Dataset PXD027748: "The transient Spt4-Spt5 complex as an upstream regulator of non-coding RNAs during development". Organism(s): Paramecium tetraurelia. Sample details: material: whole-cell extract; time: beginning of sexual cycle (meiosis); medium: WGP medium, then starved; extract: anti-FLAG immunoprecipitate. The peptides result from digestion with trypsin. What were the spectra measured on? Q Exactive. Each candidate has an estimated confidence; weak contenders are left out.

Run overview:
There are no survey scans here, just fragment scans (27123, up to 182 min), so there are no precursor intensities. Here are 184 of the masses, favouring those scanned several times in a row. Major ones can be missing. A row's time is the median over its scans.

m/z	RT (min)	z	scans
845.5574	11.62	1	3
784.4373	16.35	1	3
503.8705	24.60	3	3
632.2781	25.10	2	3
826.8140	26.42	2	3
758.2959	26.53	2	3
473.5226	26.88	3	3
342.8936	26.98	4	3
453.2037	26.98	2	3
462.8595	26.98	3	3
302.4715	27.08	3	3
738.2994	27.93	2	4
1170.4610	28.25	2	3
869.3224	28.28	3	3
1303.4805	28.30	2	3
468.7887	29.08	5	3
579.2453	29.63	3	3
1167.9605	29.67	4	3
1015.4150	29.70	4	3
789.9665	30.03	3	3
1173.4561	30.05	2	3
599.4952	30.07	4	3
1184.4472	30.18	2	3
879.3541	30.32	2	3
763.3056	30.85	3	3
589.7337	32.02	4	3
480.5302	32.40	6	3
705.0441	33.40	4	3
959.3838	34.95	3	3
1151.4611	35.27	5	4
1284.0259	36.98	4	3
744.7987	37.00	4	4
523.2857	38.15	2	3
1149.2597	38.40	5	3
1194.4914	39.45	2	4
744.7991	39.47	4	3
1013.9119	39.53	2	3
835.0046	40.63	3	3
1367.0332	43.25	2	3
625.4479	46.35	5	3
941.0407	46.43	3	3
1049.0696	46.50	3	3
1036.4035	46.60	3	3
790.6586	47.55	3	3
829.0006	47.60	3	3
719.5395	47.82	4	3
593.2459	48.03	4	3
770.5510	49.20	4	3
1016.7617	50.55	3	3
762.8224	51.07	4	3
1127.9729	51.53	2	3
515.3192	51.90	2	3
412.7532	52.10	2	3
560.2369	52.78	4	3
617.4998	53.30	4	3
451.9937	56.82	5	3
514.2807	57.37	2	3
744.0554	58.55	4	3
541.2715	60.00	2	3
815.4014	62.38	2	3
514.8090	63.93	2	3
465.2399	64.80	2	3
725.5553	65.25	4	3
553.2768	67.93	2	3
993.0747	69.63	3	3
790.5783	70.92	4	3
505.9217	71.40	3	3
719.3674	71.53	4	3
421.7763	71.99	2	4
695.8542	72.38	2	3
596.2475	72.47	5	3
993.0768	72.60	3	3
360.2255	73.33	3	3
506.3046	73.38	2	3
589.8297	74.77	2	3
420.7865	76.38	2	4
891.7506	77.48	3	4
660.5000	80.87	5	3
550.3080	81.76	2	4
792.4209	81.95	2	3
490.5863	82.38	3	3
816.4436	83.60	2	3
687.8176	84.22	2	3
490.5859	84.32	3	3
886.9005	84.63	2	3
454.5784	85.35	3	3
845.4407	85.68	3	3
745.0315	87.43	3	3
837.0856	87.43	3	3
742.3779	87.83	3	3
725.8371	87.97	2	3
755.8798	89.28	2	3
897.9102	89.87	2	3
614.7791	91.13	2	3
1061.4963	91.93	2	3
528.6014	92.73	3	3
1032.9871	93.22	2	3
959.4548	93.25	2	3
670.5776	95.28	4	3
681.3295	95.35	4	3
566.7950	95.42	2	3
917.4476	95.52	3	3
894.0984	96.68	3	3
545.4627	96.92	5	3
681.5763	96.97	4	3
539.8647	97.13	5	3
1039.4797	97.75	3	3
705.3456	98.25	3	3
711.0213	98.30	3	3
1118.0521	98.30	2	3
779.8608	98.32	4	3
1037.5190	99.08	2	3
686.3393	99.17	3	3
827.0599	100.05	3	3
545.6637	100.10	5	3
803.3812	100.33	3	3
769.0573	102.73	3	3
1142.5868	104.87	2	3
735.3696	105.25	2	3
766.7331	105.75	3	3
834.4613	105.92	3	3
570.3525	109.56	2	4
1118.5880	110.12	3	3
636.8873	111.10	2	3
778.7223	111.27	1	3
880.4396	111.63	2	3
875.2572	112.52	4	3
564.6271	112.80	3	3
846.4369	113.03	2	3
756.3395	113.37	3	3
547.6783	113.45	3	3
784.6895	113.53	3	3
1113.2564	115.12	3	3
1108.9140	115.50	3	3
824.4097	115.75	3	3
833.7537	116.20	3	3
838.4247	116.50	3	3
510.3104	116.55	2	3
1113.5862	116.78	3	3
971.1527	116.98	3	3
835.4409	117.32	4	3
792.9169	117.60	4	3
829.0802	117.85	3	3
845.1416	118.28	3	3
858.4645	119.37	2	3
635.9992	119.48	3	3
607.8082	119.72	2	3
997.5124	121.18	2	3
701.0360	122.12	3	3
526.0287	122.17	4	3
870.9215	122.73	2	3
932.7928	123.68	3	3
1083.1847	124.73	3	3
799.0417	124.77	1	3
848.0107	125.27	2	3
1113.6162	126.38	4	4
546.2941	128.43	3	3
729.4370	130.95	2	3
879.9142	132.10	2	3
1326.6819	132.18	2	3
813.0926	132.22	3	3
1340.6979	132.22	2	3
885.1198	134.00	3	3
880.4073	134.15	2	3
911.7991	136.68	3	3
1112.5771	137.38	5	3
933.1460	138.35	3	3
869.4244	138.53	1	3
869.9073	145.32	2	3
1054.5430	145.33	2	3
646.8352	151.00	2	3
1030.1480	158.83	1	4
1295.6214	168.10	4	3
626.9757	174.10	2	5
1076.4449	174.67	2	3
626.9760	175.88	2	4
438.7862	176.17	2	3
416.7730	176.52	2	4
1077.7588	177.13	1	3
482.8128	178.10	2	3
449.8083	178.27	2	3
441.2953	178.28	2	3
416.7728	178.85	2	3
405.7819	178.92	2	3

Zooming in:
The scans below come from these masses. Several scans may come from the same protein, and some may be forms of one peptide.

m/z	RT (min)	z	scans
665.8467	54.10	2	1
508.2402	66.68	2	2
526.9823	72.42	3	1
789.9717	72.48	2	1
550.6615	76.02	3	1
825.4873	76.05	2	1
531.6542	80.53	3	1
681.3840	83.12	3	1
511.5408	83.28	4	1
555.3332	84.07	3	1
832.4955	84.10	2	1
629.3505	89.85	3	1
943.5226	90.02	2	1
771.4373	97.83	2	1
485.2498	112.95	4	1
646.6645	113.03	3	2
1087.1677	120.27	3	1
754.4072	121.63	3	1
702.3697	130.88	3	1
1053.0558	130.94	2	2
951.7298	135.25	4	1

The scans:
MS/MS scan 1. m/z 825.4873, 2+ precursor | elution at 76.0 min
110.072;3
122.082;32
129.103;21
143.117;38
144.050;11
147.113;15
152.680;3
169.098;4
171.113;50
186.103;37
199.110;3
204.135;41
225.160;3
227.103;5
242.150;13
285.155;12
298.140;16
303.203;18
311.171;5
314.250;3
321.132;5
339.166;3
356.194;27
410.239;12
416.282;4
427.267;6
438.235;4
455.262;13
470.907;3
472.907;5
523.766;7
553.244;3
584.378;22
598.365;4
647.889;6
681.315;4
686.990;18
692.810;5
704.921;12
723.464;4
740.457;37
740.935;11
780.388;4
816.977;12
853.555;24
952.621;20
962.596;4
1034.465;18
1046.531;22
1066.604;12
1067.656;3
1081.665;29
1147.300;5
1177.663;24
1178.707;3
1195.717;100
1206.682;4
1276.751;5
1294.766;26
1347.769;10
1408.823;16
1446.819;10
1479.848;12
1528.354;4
ID: AVANVNEVIRPALVGK
Confidence: 99%
Other contenders: nothing close
Labelled peaks:
y11	1195.717
b2	171.113
y2	204.135
a2	143.117
y10	1081.665
b4	356.194
y12	1294.766
y8	853.555
y6	584.378
y1-H2O	129.103
y9	952.621
y3	303.203
y13	1408.823
y1	147.113
b5	455.262
b3	242.150
y13²⁺	704.921
y14	1479.848
parent-NH3²⁺	816.977
internal VAN	285.155
b10	1066.604
b14	1446.819
b13	1347.769
y12²⁺	647.889
a5	427.267
y12-H2O	1276.751
b7-NH3	681.315
b5-NH3	438.235
y7-NH3	723.464
internal PA	169.098
y11²⁺	598.365
b8-NH3	780.388
y4	416.282
y11-NH3	1178.707
b4-NH3	339.166

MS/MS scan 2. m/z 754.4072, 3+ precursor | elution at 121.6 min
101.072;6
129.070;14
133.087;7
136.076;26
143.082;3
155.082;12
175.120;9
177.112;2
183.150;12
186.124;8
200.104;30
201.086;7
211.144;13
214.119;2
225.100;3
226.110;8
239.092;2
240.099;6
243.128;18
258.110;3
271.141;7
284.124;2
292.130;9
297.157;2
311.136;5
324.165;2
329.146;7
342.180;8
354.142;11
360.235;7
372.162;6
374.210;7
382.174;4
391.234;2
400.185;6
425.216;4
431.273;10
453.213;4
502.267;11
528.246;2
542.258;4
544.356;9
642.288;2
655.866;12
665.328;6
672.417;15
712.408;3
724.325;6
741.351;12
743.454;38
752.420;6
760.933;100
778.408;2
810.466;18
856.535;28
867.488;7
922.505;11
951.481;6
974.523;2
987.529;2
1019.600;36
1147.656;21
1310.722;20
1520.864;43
ID: AGAAEQNVPLYQYLAQLAGKR
Confidence: 99%
Other contenders: nothing close
Labelled peaks:
y13²⁺	760.933
y13	1520.864
y7	743.454
y9	1019.600
b3	200.104
y8	856.535
immonium Y	136.076
y10	1147.656
y11	1310.722
y14²⁺	810.466
y6	672.417
internal PL	211.144
y11²⁺	655.866
b8	741.351
internal PL-CO	183.150
internal PLYQ	502.267
y4	431.273
y5	544.356
y1	175.120
internal YQ	292.130
internal GK	186.124
internal QNV	342.180
b4	271.141
y15²⁺	867.488
internal AE	201.086
internal AEQ	329.146
y3	360.235
internal PLY	374.210
b8-NH3	724.325
a2	101.072
b10	951.481
internal PLYQY	665.328
y13-NH3²⁺	752.420
b5	400.185
internal EQ-H2O	240.099
internal AEQ-H2O	311.136
b5-H2O	382.174
internal EQ	258.110
y12²⁺	712.408
internal AA	143.082
internal PLYQYL	778.408
b7	642.288
y17-NH3²⁺	987.529
b6	528.246
internal NV	214.119

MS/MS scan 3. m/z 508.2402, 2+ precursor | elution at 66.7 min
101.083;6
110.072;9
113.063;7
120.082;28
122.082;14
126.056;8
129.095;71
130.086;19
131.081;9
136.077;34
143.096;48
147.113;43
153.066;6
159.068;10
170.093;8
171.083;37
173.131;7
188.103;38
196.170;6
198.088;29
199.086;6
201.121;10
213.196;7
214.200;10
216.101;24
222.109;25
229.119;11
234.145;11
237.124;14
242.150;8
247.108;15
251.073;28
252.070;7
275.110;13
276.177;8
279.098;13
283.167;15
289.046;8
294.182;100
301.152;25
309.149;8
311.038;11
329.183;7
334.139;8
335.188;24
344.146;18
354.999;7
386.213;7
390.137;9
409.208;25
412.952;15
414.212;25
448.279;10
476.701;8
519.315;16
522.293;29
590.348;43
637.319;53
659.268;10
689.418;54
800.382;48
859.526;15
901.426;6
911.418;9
ID: NTYDLDFK
Confidence: 99%
Other contenders: nothing close
Labelled peaks:
y2	294.182
y5	637.319
y6	800.382
y1	147.113
a2	188.103
immonium Y	136.077
b2-H2O	198.088
y4	522.293
immonium F	120.082
y3	409.208
b2	216.101
y1-NH3	130.086
internal DLD	344.146
y7	901.426

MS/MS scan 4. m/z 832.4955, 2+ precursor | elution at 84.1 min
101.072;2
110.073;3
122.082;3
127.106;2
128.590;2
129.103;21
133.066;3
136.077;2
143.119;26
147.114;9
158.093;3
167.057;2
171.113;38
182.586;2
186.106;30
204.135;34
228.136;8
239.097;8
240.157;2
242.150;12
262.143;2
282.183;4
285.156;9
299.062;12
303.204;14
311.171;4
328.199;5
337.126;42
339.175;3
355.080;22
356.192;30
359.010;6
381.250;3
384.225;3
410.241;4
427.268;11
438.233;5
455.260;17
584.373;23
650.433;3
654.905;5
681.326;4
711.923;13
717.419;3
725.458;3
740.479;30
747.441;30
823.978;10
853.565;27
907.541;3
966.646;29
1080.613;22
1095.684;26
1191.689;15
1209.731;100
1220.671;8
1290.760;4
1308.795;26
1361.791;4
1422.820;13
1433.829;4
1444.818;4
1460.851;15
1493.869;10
ID: AVANVNEIIRPALVGK
Confidence: 99%
Other contenders: nothing close
Labelled peaks:
y11	1209.731
b2	171.113
y2	204.135
y14²⁺	747.441
y7	740.479
b4	356.192
y9	966.646
y8	853.565
y12	1308.795
a2	143.119
y10	1095.684
y6	584.373
b10	1080.613
y1-H2O	129.103
b5	455.260
b14	1460.851
y3	303.204
y13²⁺	711.923
y13	1422.820
b3	242.150
a5	427.268
y14	1493.869
parent-NH3²⁺	823.978
y1	147.114
internal VAN	285.156
b5-NH3	438.233
y12²⁺	654.905
a4	328.199
internal PAL	282.183
b13	1361.791
b7-NH3	681.326
internal VANV	384.225
internal PALV	381.250

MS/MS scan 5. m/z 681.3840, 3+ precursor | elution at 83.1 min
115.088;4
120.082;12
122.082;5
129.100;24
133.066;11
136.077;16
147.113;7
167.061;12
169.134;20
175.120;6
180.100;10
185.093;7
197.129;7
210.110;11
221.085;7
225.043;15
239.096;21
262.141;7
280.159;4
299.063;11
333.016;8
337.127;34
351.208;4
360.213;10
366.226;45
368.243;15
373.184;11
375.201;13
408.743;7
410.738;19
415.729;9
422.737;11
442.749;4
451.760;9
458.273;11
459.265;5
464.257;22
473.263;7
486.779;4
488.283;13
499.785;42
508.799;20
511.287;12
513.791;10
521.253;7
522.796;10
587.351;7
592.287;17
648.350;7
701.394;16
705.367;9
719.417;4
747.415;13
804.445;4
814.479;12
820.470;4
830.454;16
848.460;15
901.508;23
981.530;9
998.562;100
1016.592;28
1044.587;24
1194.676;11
ID: RTDKFVTPVPSLNVINGGK
Confidence: 99%
Other contenders: nothing close
Labelled peaks:
y10	998.562
y10²⁺	499.785
a9	1016.592
b9	1044.587
y9	901.508
b8-H2O²⁺	464.257
internal PV-CO	169.134
y7	701.394
b7-H2O	830.454
b7	848.460
b6	747.415
y4	375.201
y5	488.283
y8	814.479
internal PSLNV	511.287
immonium F	120.082
y12	1194.676
b3	373.184
b9²⁺	522.796
b9-H2O²⁺	513.791
y10-NH3	981.530
b7-H2O²⁺	415.729
internal PV	197.129
b5	648.350
y1	147.113
y6	587.351
b8²⁺	473.263
internal PS	185.093
a7	820.470
y9-NH3²⁺	442.749
a6	719.417

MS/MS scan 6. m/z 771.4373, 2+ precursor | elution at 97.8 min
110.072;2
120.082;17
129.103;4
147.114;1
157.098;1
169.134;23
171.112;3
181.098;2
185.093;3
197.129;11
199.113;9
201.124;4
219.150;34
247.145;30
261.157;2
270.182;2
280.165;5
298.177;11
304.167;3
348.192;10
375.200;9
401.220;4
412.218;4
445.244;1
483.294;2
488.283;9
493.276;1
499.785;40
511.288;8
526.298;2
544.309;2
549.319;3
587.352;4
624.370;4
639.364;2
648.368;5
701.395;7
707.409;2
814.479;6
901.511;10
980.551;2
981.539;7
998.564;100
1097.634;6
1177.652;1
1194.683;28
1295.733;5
Against scan 5, this peptide measures about 500.27 Da lighter. The peaks in common include that scan's y5, y6, y7, y8, y9, y10, y10²⁺ and y12. Moved by the same mass: that scan's b6 to 247.145 (b2 here), b7 to 348.192 (b3 here), b9 to 544.309 (b5 here).
ID: FVTPVPSLNVINGGK
Confidence: 99%
Other contenders: nothing close
Labelled peaks:
y10	998.564
y10²⁺	499.785
a2	219.150
b2	247.145
y12	1194.683
internal PV-CO	169.134
immonium F	120.082
internal PV	197.129
internal VTP	298.177
y9	901.511
b3	348.192
y4	375.200
y5	488.283
internal PSLNV	511.288
y7	701.395
y10-NH3	981.539
y8	814.479
y11	1097.634
internal VTP-H2O	280.165
y13	1295.733
y13²⁺	648.368
internal PSLN	412.218
y6	587.352
internal PSLNVI	624.370
y1-H2O	129.103
internal VT	201.124
internal PS	185.093
y11²⁺	549.319
y3	261.157
y13-H2O²⁺	639.364
b5-H2O	526.298
b5	544.309
y10-H2O	980.551
internal PS-CO	157.098
b4	445.244
y1	147.114
y12-NH3	1177.652

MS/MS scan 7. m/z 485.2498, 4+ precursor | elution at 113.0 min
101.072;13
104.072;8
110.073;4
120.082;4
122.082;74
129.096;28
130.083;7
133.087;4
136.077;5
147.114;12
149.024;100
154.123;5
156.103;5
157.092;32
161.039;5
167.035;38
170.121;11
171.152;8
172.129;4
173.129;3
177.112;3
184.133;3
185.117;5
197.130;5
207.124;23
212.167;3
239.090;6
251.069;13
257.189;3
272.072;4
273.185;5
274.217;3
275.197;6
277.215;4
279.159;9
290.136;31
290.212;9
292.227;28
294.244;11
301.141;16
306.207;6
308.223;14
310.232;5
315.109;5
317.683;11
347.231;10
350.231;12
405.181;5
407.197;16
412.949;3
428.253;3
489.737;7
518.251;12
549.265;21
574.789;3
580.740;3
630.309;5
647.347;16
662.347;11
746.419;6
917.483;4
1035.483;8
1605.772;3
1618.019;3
ID: SFKDAIQIGCEVYHSLK
Confidence: 99%
Other contenders: nothing close
Labelled peaks:
b5	549.265
y5	647.347
y1	147.114
y9²⁺	518.251
b6	662.347
y3	347.231
y9	1035.483
y8²⁺	489.737
y6	746.419
immonium Y	136.077
y11-NH3²⁺	630.309
immonium F	120.082
immonium H	110.073
y10²⁺	574.789

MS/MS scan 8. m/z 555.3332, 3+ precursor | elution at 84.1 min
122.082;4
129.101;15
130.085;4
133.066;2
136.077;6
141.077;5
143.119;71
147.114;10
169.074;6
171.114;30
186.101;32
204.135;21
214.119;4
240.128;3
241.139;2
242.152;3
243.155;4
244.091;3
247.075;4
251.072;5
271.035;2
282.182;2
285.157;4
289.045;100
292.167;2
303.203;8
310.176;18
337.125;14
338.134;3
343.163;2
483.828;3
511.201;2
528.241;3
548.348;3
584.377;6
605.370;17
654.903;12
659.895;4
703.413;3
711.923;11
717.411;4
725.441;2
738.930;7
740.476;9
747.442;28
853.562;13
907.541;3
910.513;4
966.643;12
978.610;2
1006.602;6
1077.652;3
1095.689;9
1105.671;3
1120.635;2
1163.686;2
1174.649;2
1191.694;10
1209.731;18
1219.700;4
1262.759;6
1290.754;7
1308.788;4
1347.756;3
The same neutral mass as scan 4, in a different charge state and at about the same time. Shared peaks include that scan's y8, y9, y10, y11, y12, y12²⁺, y13²⁺ and y14²⁺.
ID: AVANVNEIIRPALVGK
Confidence: 99%
Other contenders: nothing close
Labelled peaks:
a2	143.119
b2	171.114
y14²⁺	747.442
y2	204.135
y11	1209.731
y11²⁺	605.370
y1-H2O	129.101
y8	853.562
y12²⁺	654.903
y9	966.643
y13²⁺	711.923
y1	147.114
y7	740.476
y10	1095.689
y3	303.203
y14-NH3²⁺	738.930
y6	584.377
internal VAN	285.157
y1-NH3	130.085
internal NV	214.119
y12	1308.788
y9²⁺	483.828
y10²⁺	548.348
internal NE	244.091
b3	242.152
y13-NH3²⁺	703.413
internal PAL	282.182
internal VNE	343.163

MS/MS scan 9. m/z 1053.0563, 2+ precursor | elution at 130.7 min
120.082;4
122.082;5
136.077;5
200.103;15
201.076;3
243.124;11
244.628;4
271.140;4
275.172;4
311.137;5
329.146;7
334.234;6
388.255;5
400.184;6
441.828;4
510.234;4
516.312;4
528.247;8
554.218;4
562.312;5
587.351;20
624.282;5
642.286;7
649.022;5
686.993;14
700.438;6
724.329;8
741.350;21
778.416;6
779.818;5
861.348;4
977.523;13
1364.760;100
Relative to scan 2, this peptide measures about 156.10 Da lighter. The peaks in common include scan 2's b3, b4, b5, b6, b7 and b8. Shifted by that mass: scan 2's y4 to 275.172 (y3 here), y5 to 388.255 (y4 here), y6 to 516.312 (y5 here), y7 to 587.351 (y6 here), y8 to 700.438 (y7 here).
ID: AGAAEQNVPLYQYLAQLAGK
Confidence: 99%
Other contenders: nothing close
Labelled peaks:
y12	1364.760
b8	741.350
y6	587.351
b3	200.103
b8-NH3	724.329
b6	528.247
internal AEQ	329.146
b7	642.286
y7	700.438
internal PLYQYL	778.416
b5	400.184
internal AEQ-H2O	311.137
immonium Y	136.077
b7-H2O	624.282
y4	388.255
b4	271.140
y3	275.172
y5	516.312
b6-H2O	510.234

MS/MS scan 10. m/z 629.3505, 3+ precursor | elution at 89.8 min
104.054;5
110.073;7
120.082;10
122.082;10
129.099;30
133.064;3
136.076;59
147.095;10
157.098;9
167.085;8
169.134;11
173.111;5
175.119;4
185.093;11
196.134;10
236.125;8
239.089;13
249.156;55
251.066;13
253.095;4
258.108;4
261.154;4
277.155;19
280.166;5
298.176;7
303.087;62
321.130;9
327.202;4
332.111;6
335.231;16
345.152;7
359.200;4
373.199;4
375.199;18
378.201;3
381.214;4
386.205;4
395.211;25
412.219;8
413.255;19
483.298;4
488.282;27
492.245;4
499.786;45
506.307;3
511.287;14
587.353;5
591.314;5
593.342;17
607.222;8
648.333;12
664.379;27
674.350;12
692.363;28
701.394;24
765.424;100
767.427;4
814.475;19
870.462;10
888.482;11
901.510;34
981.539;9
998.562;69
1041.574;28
Against scan 5, this peptide measures about 156.10 Da lighter. Shared peaks include scan 5's y4, y5, y6, y7, y8, y9, y10 and y10²⁺. Moved by the same mass, divided by the ion's charge: that scan's b5 to 492.245 (b4 here), b6 to 591.314 (b5 here), b7 to 692.363 (b6 here), b8²⁺ to 395.211 (b7²⁺ here), b9 to 888.482 (b8 here).
ID: TDKFVTPVPSLNVINGGK
Confidence: 99%
Other contenders: nothing close
Labelled peaks:
y10	998.562
y10²⁺	499.786
y9	901.510
b6	692.363
y5	488.282
b7²⁺	395.211
y7	701.394
y8	814.475
y4	375.199
internal PSLNV	511.287
b6-H2O	674.350
b8	888.482
immonium F	120.082
b17²⁺	870.462
y10-NH3	981.539
internal PSLN	412.219
internal VTP	298.176
y6	587.353
internal VTP-H2O	280.166
b5	591.314
y3	261.154
b4	492.245
internal PVPS	381.214
b7-H2O²⁺	386.205
internal LNV	327.202

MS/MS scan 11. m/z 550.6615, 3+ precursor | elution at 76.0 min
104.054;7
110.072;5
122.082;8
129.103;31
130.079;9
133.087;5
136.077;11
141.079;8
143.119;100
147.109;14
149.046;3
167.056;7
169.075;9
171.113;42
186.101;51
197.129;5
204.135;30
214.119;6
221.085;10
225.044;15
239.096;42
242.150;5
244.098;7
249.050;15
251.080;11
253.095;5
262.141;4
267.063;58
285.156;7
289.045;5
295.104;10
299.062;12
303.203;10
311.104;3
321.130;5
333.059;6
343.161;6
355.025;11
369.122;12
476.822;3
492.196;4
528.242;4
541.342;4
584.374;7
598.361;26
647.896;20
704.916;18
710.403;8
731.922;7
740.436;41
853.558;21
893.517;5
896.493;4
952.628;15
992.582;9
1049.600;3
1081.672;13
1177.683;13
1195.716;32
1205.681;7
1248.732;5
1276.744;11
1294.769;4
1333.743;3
The same neutral mass as scan 1, at another charge and at about the same time. Shared peaks include that scan's y8, y9, y10, y11, y11²⁺, y12, y12²⁺ and y13²⁺.
ID: AVANVNEVIRPALVGK
Confidence: 99%
Other contenders: nothing close
Labelled peaks:
a2	143.119
b2	171.113
y14²⁺	740.436
y11	1195.716
y1-H2O	129.103
y2	204.135
y11²⁺	598.361
y8	853.558
y12²⁺	647.896
y13²⁺	704.916
y9	952.628
y10	1081.672
y3	303.203
y14-NH3²⁺	731.922
y6	584.374
internal VAN	285.156
internal VNE	343.161
internal NV	214.119
b3	242.150
y10²⁺	541.342
y12	1294.769
y9²⁺	476.822

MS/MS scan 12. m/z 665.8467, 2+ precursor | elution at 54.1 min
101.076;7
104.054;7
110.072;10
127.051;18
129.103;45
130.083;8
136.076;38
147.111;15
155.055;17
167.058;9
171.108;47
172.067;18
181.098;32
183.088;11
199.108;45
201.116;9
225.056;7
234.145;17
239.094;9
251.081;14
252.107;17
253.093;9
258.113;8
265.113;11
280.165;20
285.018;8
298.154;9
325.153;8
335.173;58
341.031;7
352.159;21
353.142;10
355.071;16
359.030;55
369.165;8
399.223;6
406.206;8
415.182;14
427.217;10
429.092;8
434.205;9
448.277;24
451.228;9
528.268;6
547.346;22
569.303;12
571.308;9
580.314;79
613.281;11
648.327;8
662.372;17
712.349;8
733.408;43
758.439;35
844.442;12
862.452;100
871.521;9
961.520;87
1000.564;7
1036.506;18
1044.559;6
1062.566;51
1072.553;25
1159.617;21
ID: GNPTVEADVITSK
Confidence: 99%
Other contenders: nothing close
Labelled peaks:
y8	862.452
y9	961.520
y11²⁺	580.314
y10	1062.566
y1-H2O	129.103
internal PT	199.108
y7	733.408
internal PT-H2O	181.098
y4	448.277
y5	547.346
y11	1159.617
b4-H2O	352.159
y6	662.372
y2	234.145
y1	147.111
internal VEAD	415.182
y8-H2O	844.442
internal PTVEAD	613.281
internal PTVE	427.217
b4-NH3	353.142
b5-H2O	451.228
y11-H2O²⁺	571.308
internal ADVI	399.223
y10-H2O	1044.559

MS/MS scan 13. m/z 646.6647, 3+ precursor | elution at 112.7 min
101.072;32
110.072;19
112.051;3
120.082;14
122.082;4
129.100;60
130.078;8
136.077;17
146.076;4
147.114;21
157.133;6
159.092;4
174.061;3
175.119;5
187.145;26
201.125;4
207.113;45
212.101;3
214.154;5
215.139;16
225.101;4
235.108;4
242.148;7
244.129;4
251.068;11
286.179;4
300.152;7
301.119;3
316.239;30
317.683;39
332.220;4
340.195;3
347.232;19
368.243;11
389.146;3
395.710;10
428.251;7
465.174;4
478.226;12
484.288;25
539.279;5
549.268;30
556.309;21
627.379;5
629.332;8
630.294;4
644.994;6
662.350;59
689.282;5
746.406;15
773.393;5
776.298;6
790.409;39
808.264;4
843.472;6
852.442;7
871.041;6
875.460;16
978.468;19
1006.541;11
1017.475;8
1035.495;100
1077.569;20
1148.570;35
The same neutral mass as scan 7, in a different charge state and at about the same time. Shared peaks include that scan's b5, b6, y1, y3, y6 and y9.
ID: SFKDAIQIGCEVYHSLK
Confidence: 99%
Other contenders: nothing close
Labelled peaks:
y9	1035.495
b6	662.350
a2	207.113
b7	790.409
y10	1148.570
immonium Q	101.072
b5	549.268
y4	484.288
y1	147.114
immonium H	110.072
y8	978.468
y3	347.232
immonium Y	136.077
y7	875.460
y6	746.406
immonium F	120.082
b4	478.226
b7²⁺	395.710
y9-H2O	1017.475
y5-H2O	629.332
internal KDAI	428.251
internal IQ	242.148
y15²⁺	852.442
b7-NH3	773.393
internal IQ-CO	214.154
internal KD	244.129
b2	235.108
internal SL	201.125
internal GCEV	389.146

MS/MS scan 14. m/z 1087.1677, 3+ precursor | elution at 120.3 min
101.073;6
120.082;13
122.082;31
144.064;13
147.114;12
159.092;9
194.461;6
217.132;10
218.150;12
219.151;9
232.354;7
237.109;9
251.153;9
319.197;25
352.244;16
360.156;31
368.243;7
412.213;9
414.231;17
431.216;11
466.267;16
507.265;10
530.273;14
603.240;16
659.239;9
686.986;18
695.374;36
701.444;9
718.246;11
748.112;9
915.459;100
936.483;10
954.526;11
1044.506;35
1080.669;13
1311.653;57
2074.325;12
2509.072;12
ID: FVSSHPIVSIEDPFDQDDWEGYTQFTAK at M+1
Confidence: 90%
Other contenders: nothing close
Labelled peaks:
y8	915.459
b12	1311.653
y6	695.374
y9	1044.506
internal DPF	360.156
y3	319.197
internal PFDQD	603.240
y4	466.267
immonium F	120.082
y2	218.150
y1	147.114
b9-H2O	936.483
a2	219.151
immonium W	159.092
immonium Q	101.073

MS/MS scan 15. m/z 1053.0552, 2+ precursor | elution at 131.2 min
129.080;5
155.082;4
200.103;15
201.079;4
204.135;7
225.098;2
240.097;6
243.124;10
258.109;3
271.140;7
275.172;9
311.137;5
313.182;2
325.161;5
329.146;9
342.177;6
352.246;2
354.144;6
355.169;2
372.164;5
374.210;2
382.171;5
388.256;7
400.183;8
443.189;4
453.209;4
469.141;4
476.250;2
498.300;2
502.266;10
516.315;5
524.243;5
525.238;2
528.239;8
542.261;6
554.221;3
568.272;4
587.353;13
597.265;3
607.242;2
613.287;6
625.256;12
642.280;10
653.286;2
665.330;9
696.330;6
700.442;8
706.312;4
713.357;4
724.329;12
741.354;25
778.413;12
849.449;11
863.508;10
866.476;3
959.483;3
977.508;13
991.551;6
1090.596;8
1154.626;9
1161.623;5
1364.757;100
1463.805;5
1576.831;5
Same precursor as scan 9. Shared peaks include scan 9's b7, b8, y3, y4, y5, y6, y7 and y12.
ID: AGAAEQNVPLYQYLAQLAGK
Confidence: 99%
Other contenders: nothing close
Labelled peaks:
y12	1364.757
b8	741.354
b3	200.103
y6	587.353
b7-NH3	625.256
b8-NH3	724.329
internal PLYQYL	778.413
internal PLYQ	502.266
b7	642.280
y8	863.508
y10	1154.626
y3	275.172
internal AEQ	329.146
internal PLYQY	665.330
b5	400.183
y7	700.442
b6	528.239
b4	271.140
y2	204.135
y4	388.256
internal QNV	342.177
y9	991.551
internal EQ-H2O	240.097
y5	516.315
internal AEQ-H2O	311.137
b5-H2O	382.171
a8	713.357
internal AEQN	443.189
internal EQ	258.109
internal PLY	374.210
internal QYLA	476.250

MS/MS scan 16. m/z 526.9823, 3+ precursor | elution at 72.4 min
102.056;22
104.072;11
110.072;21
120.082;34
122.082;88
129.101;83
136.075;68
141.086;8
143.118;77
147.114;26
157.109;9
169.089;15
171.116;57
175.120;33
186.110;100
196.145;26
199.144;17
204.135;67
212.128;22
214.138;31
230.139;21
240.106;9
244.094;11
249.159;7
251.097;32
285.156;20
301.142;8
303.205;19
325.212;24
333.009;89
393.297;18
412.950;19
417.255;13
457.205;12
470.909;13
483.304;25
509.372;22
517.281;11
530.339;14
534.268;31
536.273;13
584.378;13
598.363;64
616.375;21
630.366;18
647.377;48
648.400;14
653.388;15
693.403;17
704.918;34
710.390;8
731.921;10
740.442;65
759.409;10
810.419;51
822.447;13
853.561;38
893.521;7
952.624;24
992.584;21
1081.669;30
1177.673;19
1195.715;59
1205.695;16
Compared with scan 1, the neutral mass is about 71.03 Da lighter. The peaks in common include scan 1's y3, y6, y8, y9, y10, y11, y11²⁺ and y13²⁺. Moved by the same mass: that scan's b3 to 171.116 (b2 here), b4 to 285.156 (b3 here).
ID: VANVNEVIRPALVGK
Confidence: 99%
Other contenders: nothing close
Labelled peaks:
a2	143.118
y2	204.135
y14²⁺	740.442
y11²⁺	598.363
y11	1195.715
b2	171.116
y8	853.561
y13²⁺	704.918
y10	1081.669
y1	147.114
y9	952.624
immonium E	102.056
b3	285.156
y3	303.205
b12-NH3²⁺	630.366
y6	584.378
b8-NH3	822.447
internal NVNE	457.205
y14-NH3²⁺	731.921

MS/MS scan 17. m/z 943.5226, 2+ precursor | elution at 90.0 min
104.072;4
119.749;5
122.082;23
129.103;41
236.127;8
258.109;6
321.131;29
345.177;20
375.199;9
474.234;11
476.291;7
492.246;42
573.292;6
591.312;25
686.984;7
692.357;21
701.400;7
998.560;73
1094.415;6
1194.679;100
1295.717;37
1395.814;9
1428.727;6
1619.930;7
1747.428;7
Same neutral mass as scan 10, at another charge and at about the same time. Shared peaks include scan 10's b4, b5, b6, y4, y7 and y10.
ID: TDKFVTPVPSLNVINGGK
Confidence: 90%
Other contenders: nothing close
Labelled peaks:
y12	1194.679
y10	998.560
b4	492.246
y1-H2O	129.103
y13	1295.717
b5	591.312
b6	692.357
b3	345.177
b4-H2O	474.234
y4	375.199
y7	701.400
b5-H2O	573.292

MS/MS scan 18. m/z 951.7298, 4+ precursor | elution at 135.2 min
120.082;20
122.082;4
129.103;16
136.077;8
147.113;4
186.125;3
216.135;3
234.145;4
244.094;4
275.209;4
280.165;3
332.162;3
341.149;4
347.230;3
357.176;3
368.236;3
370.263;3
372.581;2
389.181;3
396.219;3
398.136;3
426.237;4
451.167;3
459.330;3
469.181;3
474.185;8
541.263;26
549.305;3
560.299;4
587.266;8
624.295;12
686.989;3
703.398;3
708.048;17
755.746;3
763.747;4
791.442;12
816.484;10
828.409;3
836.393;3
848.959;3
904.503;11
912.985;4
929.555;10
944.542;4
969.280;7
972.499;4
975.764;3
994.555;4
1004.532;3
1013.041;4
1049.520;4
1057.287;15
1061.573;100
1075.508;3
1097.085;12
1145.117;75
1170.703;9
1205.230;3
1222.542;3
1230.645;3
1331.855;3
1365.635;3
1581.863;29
ID: SKYGLDATNVGDEGGFAPSIQDPNEALQLLEDAIKK
Confidence: 90%
Other contenders: nothing close
Labelled peaks:
y19²⁺	1061.573
y14	1581.863
internal PSIQD	541.263
immonium F	120.082
y19³⁺	708.048
y1-H2O	129.103
y14²⁺	791.442
y20²⁺	1097.085
y7	816.484
y8	929.555
y10	1170.703
immonium Y	136.077
y18²⁺	1013.041
y2	275.209
y16²⁺	912.985
y1	147.113
b10	1049.520
internal QD	244.094
y15²⁺	848.959
y6	703.398
y18-NH3²⁺	1004.532
b5	549.305
b2	216.135
y4	459.330
internal IQD	357.176
b27-NH3²⁺	1365.635

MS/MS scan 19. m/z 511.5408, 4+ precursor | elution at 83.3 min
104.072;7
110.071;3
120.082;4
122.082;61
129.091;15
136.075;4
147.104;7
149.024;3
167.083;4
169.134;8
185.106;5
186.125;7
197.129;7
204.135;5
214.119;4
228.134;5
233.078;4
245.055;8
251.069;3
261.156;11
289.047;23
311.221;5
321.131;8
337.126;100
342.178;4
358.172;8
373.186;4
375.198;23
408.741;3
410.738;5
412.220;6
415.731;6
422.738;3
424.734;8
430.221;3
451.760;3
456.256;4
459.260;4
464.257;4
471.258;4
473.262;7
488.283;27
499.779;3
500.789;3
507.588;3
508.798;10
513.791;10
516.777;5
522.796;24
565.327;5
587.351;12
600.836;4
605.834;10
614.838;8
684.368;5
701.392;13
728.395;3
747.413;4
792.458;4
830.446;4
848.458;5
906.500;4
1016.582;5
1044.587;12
ID: RTDKFVTPVPSLNVINGGK at M+1
Confidence: 99%
Other contenders: nothing close
Labelled peaks:
y5	488.283
b9²⁺	522.796
y4	375.198
y7	701.392
y6	587.351
b9	1044.587
y3	261.156
b11-H2O²⁺	605.834
b9-H2O²⁺	513.791
b11²⁺	614.838
y4-NH3	358.172
b7²⁺	424.734
b8²⁺	473.262
y2-H2O	186.125
internal PSLN	412.220
b7-H2O²⁺	415.731
y2	204.135
a9	1016.582
b7	848.458
y7-NH3	684.368
b8-H2O²⁺	464.257
b3	373.186
b7-H2O	830.446
immonium F	120.082
internal INGG	342.178
b6	747.413
y5-NH3	471.258
y10²⁺	499.779
b13²⁺	728.395

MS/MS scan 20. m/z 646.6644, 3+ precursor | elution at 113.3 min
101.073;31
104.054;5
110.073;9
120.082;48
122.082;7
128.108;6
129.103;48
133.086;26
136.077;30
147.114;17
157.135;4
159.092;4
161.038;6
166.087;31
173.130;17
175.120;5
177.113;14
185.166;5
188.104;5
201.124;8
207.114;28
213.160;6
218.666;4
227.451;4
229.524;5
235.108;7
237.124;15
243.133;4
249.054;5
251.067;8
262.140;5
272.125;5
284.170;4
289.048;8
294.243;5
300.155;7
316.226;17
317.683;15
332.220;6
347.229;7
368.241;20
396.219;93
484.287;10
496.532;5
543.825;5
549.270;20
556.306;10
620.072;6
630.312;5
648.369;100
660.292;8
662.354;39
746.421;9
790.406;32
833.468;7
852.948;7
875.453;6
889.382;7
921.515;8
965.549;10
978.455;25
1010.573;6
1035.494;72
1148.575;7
Same precursor as scan 13. Shared peaks include scan 13's y1, y3, y4, y6, y7, y8, y9 and y10.
ID: SFKDAIQIGCEVYHSLK
Confidence: 99%
Other contenders: nothing close
Labelled peaks:
y9	1035.494
y1-H2O	129.103
immonium F	120.082
b6	662.354
b7	790.406
immonium Y	136.077
a2	207.114
y8	978.455
b5	549.270
y1	147.114
y4	484.287
immonium H	110.073
y6	746.421
b2	235.108
y10	1148.575
internal DAI	300.155
y3	347.229
y7	875.453
y11-NH3²⁺	630.312

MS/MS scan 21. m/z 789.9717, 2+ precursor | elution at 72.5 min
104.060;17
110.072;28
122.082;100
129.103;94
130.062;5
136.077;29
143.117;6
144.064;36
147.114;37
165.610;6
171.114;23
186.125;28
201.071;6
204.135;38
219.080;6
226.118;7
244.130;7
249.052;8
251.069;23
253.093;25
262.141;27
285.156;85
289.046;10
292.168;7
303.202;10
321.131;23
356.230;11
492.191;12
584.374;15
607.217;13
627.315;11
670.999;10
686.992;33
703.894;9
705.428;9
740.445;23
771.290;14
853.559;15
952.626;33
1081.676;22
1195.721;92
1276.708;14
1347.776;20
The same neutral mass as scan 16, in a different charge state and at about the same time. The peaks in common include scan 16's y2, y3, y6, y8, y9, y10, y11 and y14²⁺.
ID: VANVNEVIRPALVGK
Confidence: 99%
Other contenders: nothing close
Labelled peaks:
y1-H2O	129.103
y11	1195.721
b3	285.156
y2	204.135
y1	147.114
y9	952.626
y2-H2O	186.125
b2	171.114
y14²⁺	740.445
y10	1081.676
y6	584.374
y8	853.559
b6	627.315
y3	303.202
a2	143.117

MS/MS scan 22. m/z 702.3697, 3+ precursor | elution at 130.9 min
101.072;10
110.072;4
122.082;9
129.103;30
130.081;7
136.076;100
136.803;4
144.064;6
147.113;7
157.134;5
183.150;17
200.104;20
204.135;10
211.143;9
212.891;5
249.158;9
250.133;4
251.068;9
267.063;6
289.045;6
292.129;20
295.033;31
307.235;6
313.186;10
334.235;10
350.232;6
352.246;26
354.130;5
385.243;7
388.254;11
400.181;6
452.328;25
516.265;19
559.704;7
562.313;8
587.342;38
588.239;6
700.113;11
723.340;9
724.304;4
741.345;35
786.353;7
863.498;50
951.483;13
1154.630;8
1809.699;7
Same neutral mass as scan 15, at another charge and at about the same time. The peaks in common include that scan's b3, b5, b8, y2, y4, y6, y8 and y10.
ID: AGAAEQNVPLYQYLAQLAGK
Confidence: 90%
Other contenders: nothing close
Labelled peaks:
immonium Y	136.076
y8	863.498
y6	587.342
b8	741.345
y1-H2O	129.103
b3	200.104
internal YQ	292.129
internal PL-CO	183.150
b10	951.483
y4	388.254
internal LAQ	313.186
y2	204.135
a2	101.072
b8-H2O	723.340
internal PL	211.143
y10	1154.630
y1	147.113
b5	400.181

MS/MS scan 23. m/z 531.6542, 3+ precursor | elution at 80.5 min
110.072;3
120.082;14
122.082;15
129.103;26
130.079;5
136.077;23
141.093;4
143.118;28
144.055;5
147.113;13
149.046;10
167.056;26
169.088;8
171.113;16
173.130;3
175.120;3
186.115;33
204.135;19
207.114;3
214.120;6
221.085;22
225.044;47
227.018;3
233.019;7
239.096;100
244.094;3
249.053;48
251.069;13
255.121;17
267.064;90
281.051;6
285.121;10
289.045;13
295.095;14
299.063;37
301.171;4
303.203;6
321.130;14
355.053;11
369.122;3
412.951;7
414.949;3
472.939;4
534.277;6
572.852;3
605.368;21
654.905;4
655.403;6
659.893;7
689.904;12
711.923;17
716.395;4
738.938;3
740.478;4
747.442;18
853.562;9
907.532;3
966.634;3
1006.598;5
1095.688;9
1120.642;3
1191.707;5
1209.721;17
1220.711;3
Relative to scan 4, the neutral mass is about 71.04 Da lighter. Recurring here: scan 4's y7, y8, y9, y10, y11, y12²⁺, y13²⁺ and y14²⁺. Shifted by that mass: that scan's b3 to 171.113 (b2 here).
ID: VANVNEIIRPALVGK
Confidence: 99%
Other contenders: nothing close
Labelled peaks:
a2	143.118
y1-H2O	129.103
y11²⁺	605.368
y2	204.135
y14²⁺	747.442
y13²⁺	711.923
y11	1209.721
b2	171.113
y1	147.113
y8	853.562
y10	1095.688
y3	303.203
y11-H2O	1191.707
y7	740.478
y12²⁺	654.905
y9	966.634
y14-NH3²⁺	738.938

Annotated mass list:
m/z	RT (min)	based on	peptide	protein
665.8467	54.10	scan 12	GNPTVEADVITSK	phosphopyruvate hydratase (Q3SEA7)
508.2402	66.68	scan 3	NTYDLDFK	phosphopyruvate hydratase (Q3SEA7)
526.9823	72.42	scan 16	VANVNEVIRPALVGK	a variant or close relative of phosphopyruvate hydratase (Q3SEA7)
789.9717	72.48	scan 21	VANVNEVIRPALVGK	a variant or close relative of phosphopyruvate hydratase (Q3SEA7)
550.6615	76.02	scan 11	AVANVNEVIRPALVGK	a variant or close relative of phosphopyruvate hydratase (Q3SEA7)
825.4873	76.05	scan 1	AVANVNEVIRPALVGK	a variant or close relative of phosphopyruvate hydratase (Q3SEA7)
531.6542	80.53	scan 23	VANVNEIIRPALVGK	phosphopyruvate hydratase (Q3SEA7)
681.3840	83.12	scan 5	RTDKFVTPVPSLNVINGGK	phosphopyruvate hydratase (Q3SEA7)
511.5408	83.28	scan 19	RTDKFVTPVPSLNVINGGK at M+1	phosphopyruvate hydratase (Q3SEA7)
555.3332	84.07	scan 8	AVANVNEIIRPALVGK	phosphopyruvate hydratase (Q3SEA7)
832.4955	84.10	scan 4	AVANVNEIIRPALVGK	phosphopyruvate hydratase (Q3SEA7)
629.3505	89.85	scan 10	TDKFVTPVPSLNVINGGK	phosphopyruvate hydratase (Q3SEA7)
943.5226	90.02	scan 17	TDKFVTPVPSLNVINGGK	phosphopyruvate hydratase (Q3SEA7)
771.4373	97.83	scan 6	FVTPVPSLNVINGGK	phosphopyruvate hydratase (Q3SEA7)
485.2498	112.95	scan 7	SFKDAIQIGCEVYHSLK	phosphopyruvate hydratase (Q3SEA7)
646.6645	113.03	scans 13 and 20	SFKDAIQIGCEVYHSLK	phosphopyruvate hydratase (Q3SEA7)
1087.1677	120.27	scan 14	FVSSHPIVSIEDPFDQDDWEGYTQFTAK at M+1	phosphopyruvate hydratase (Q3SEA7)
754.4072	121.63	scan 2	AGAAEQNVPLYQYLAQLAGKR	phosphopyruvate hydratase (Q3SEA7)
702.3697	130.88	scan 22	AGAAEQNVPLYQYLAQLAGK	phosphopyruvate hydratase (Q3SEA7)
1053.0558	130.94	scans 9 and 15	AGAAEQNVPLYQYLAQLAGK	phosphopyruvate hydratase (Q3SEA7)
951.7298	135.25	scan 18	SKYGLDATNVGDEGGFAPSIQDPNEALQLLEDAIKK	phosphopyruvate hydratase (Q3SEA7)

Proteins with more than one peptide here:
- Scans 1, 2, 3, 4, 5, 6, 7, 8, 9, 10, 11, 12, 13, 14, 15, 16, 17, 18, 19, 20, 21, 22 and 23: 14 peptides of phosphopyruvate hydratase (GSPATT00019191001, Q3SEA7) or of its close relatives.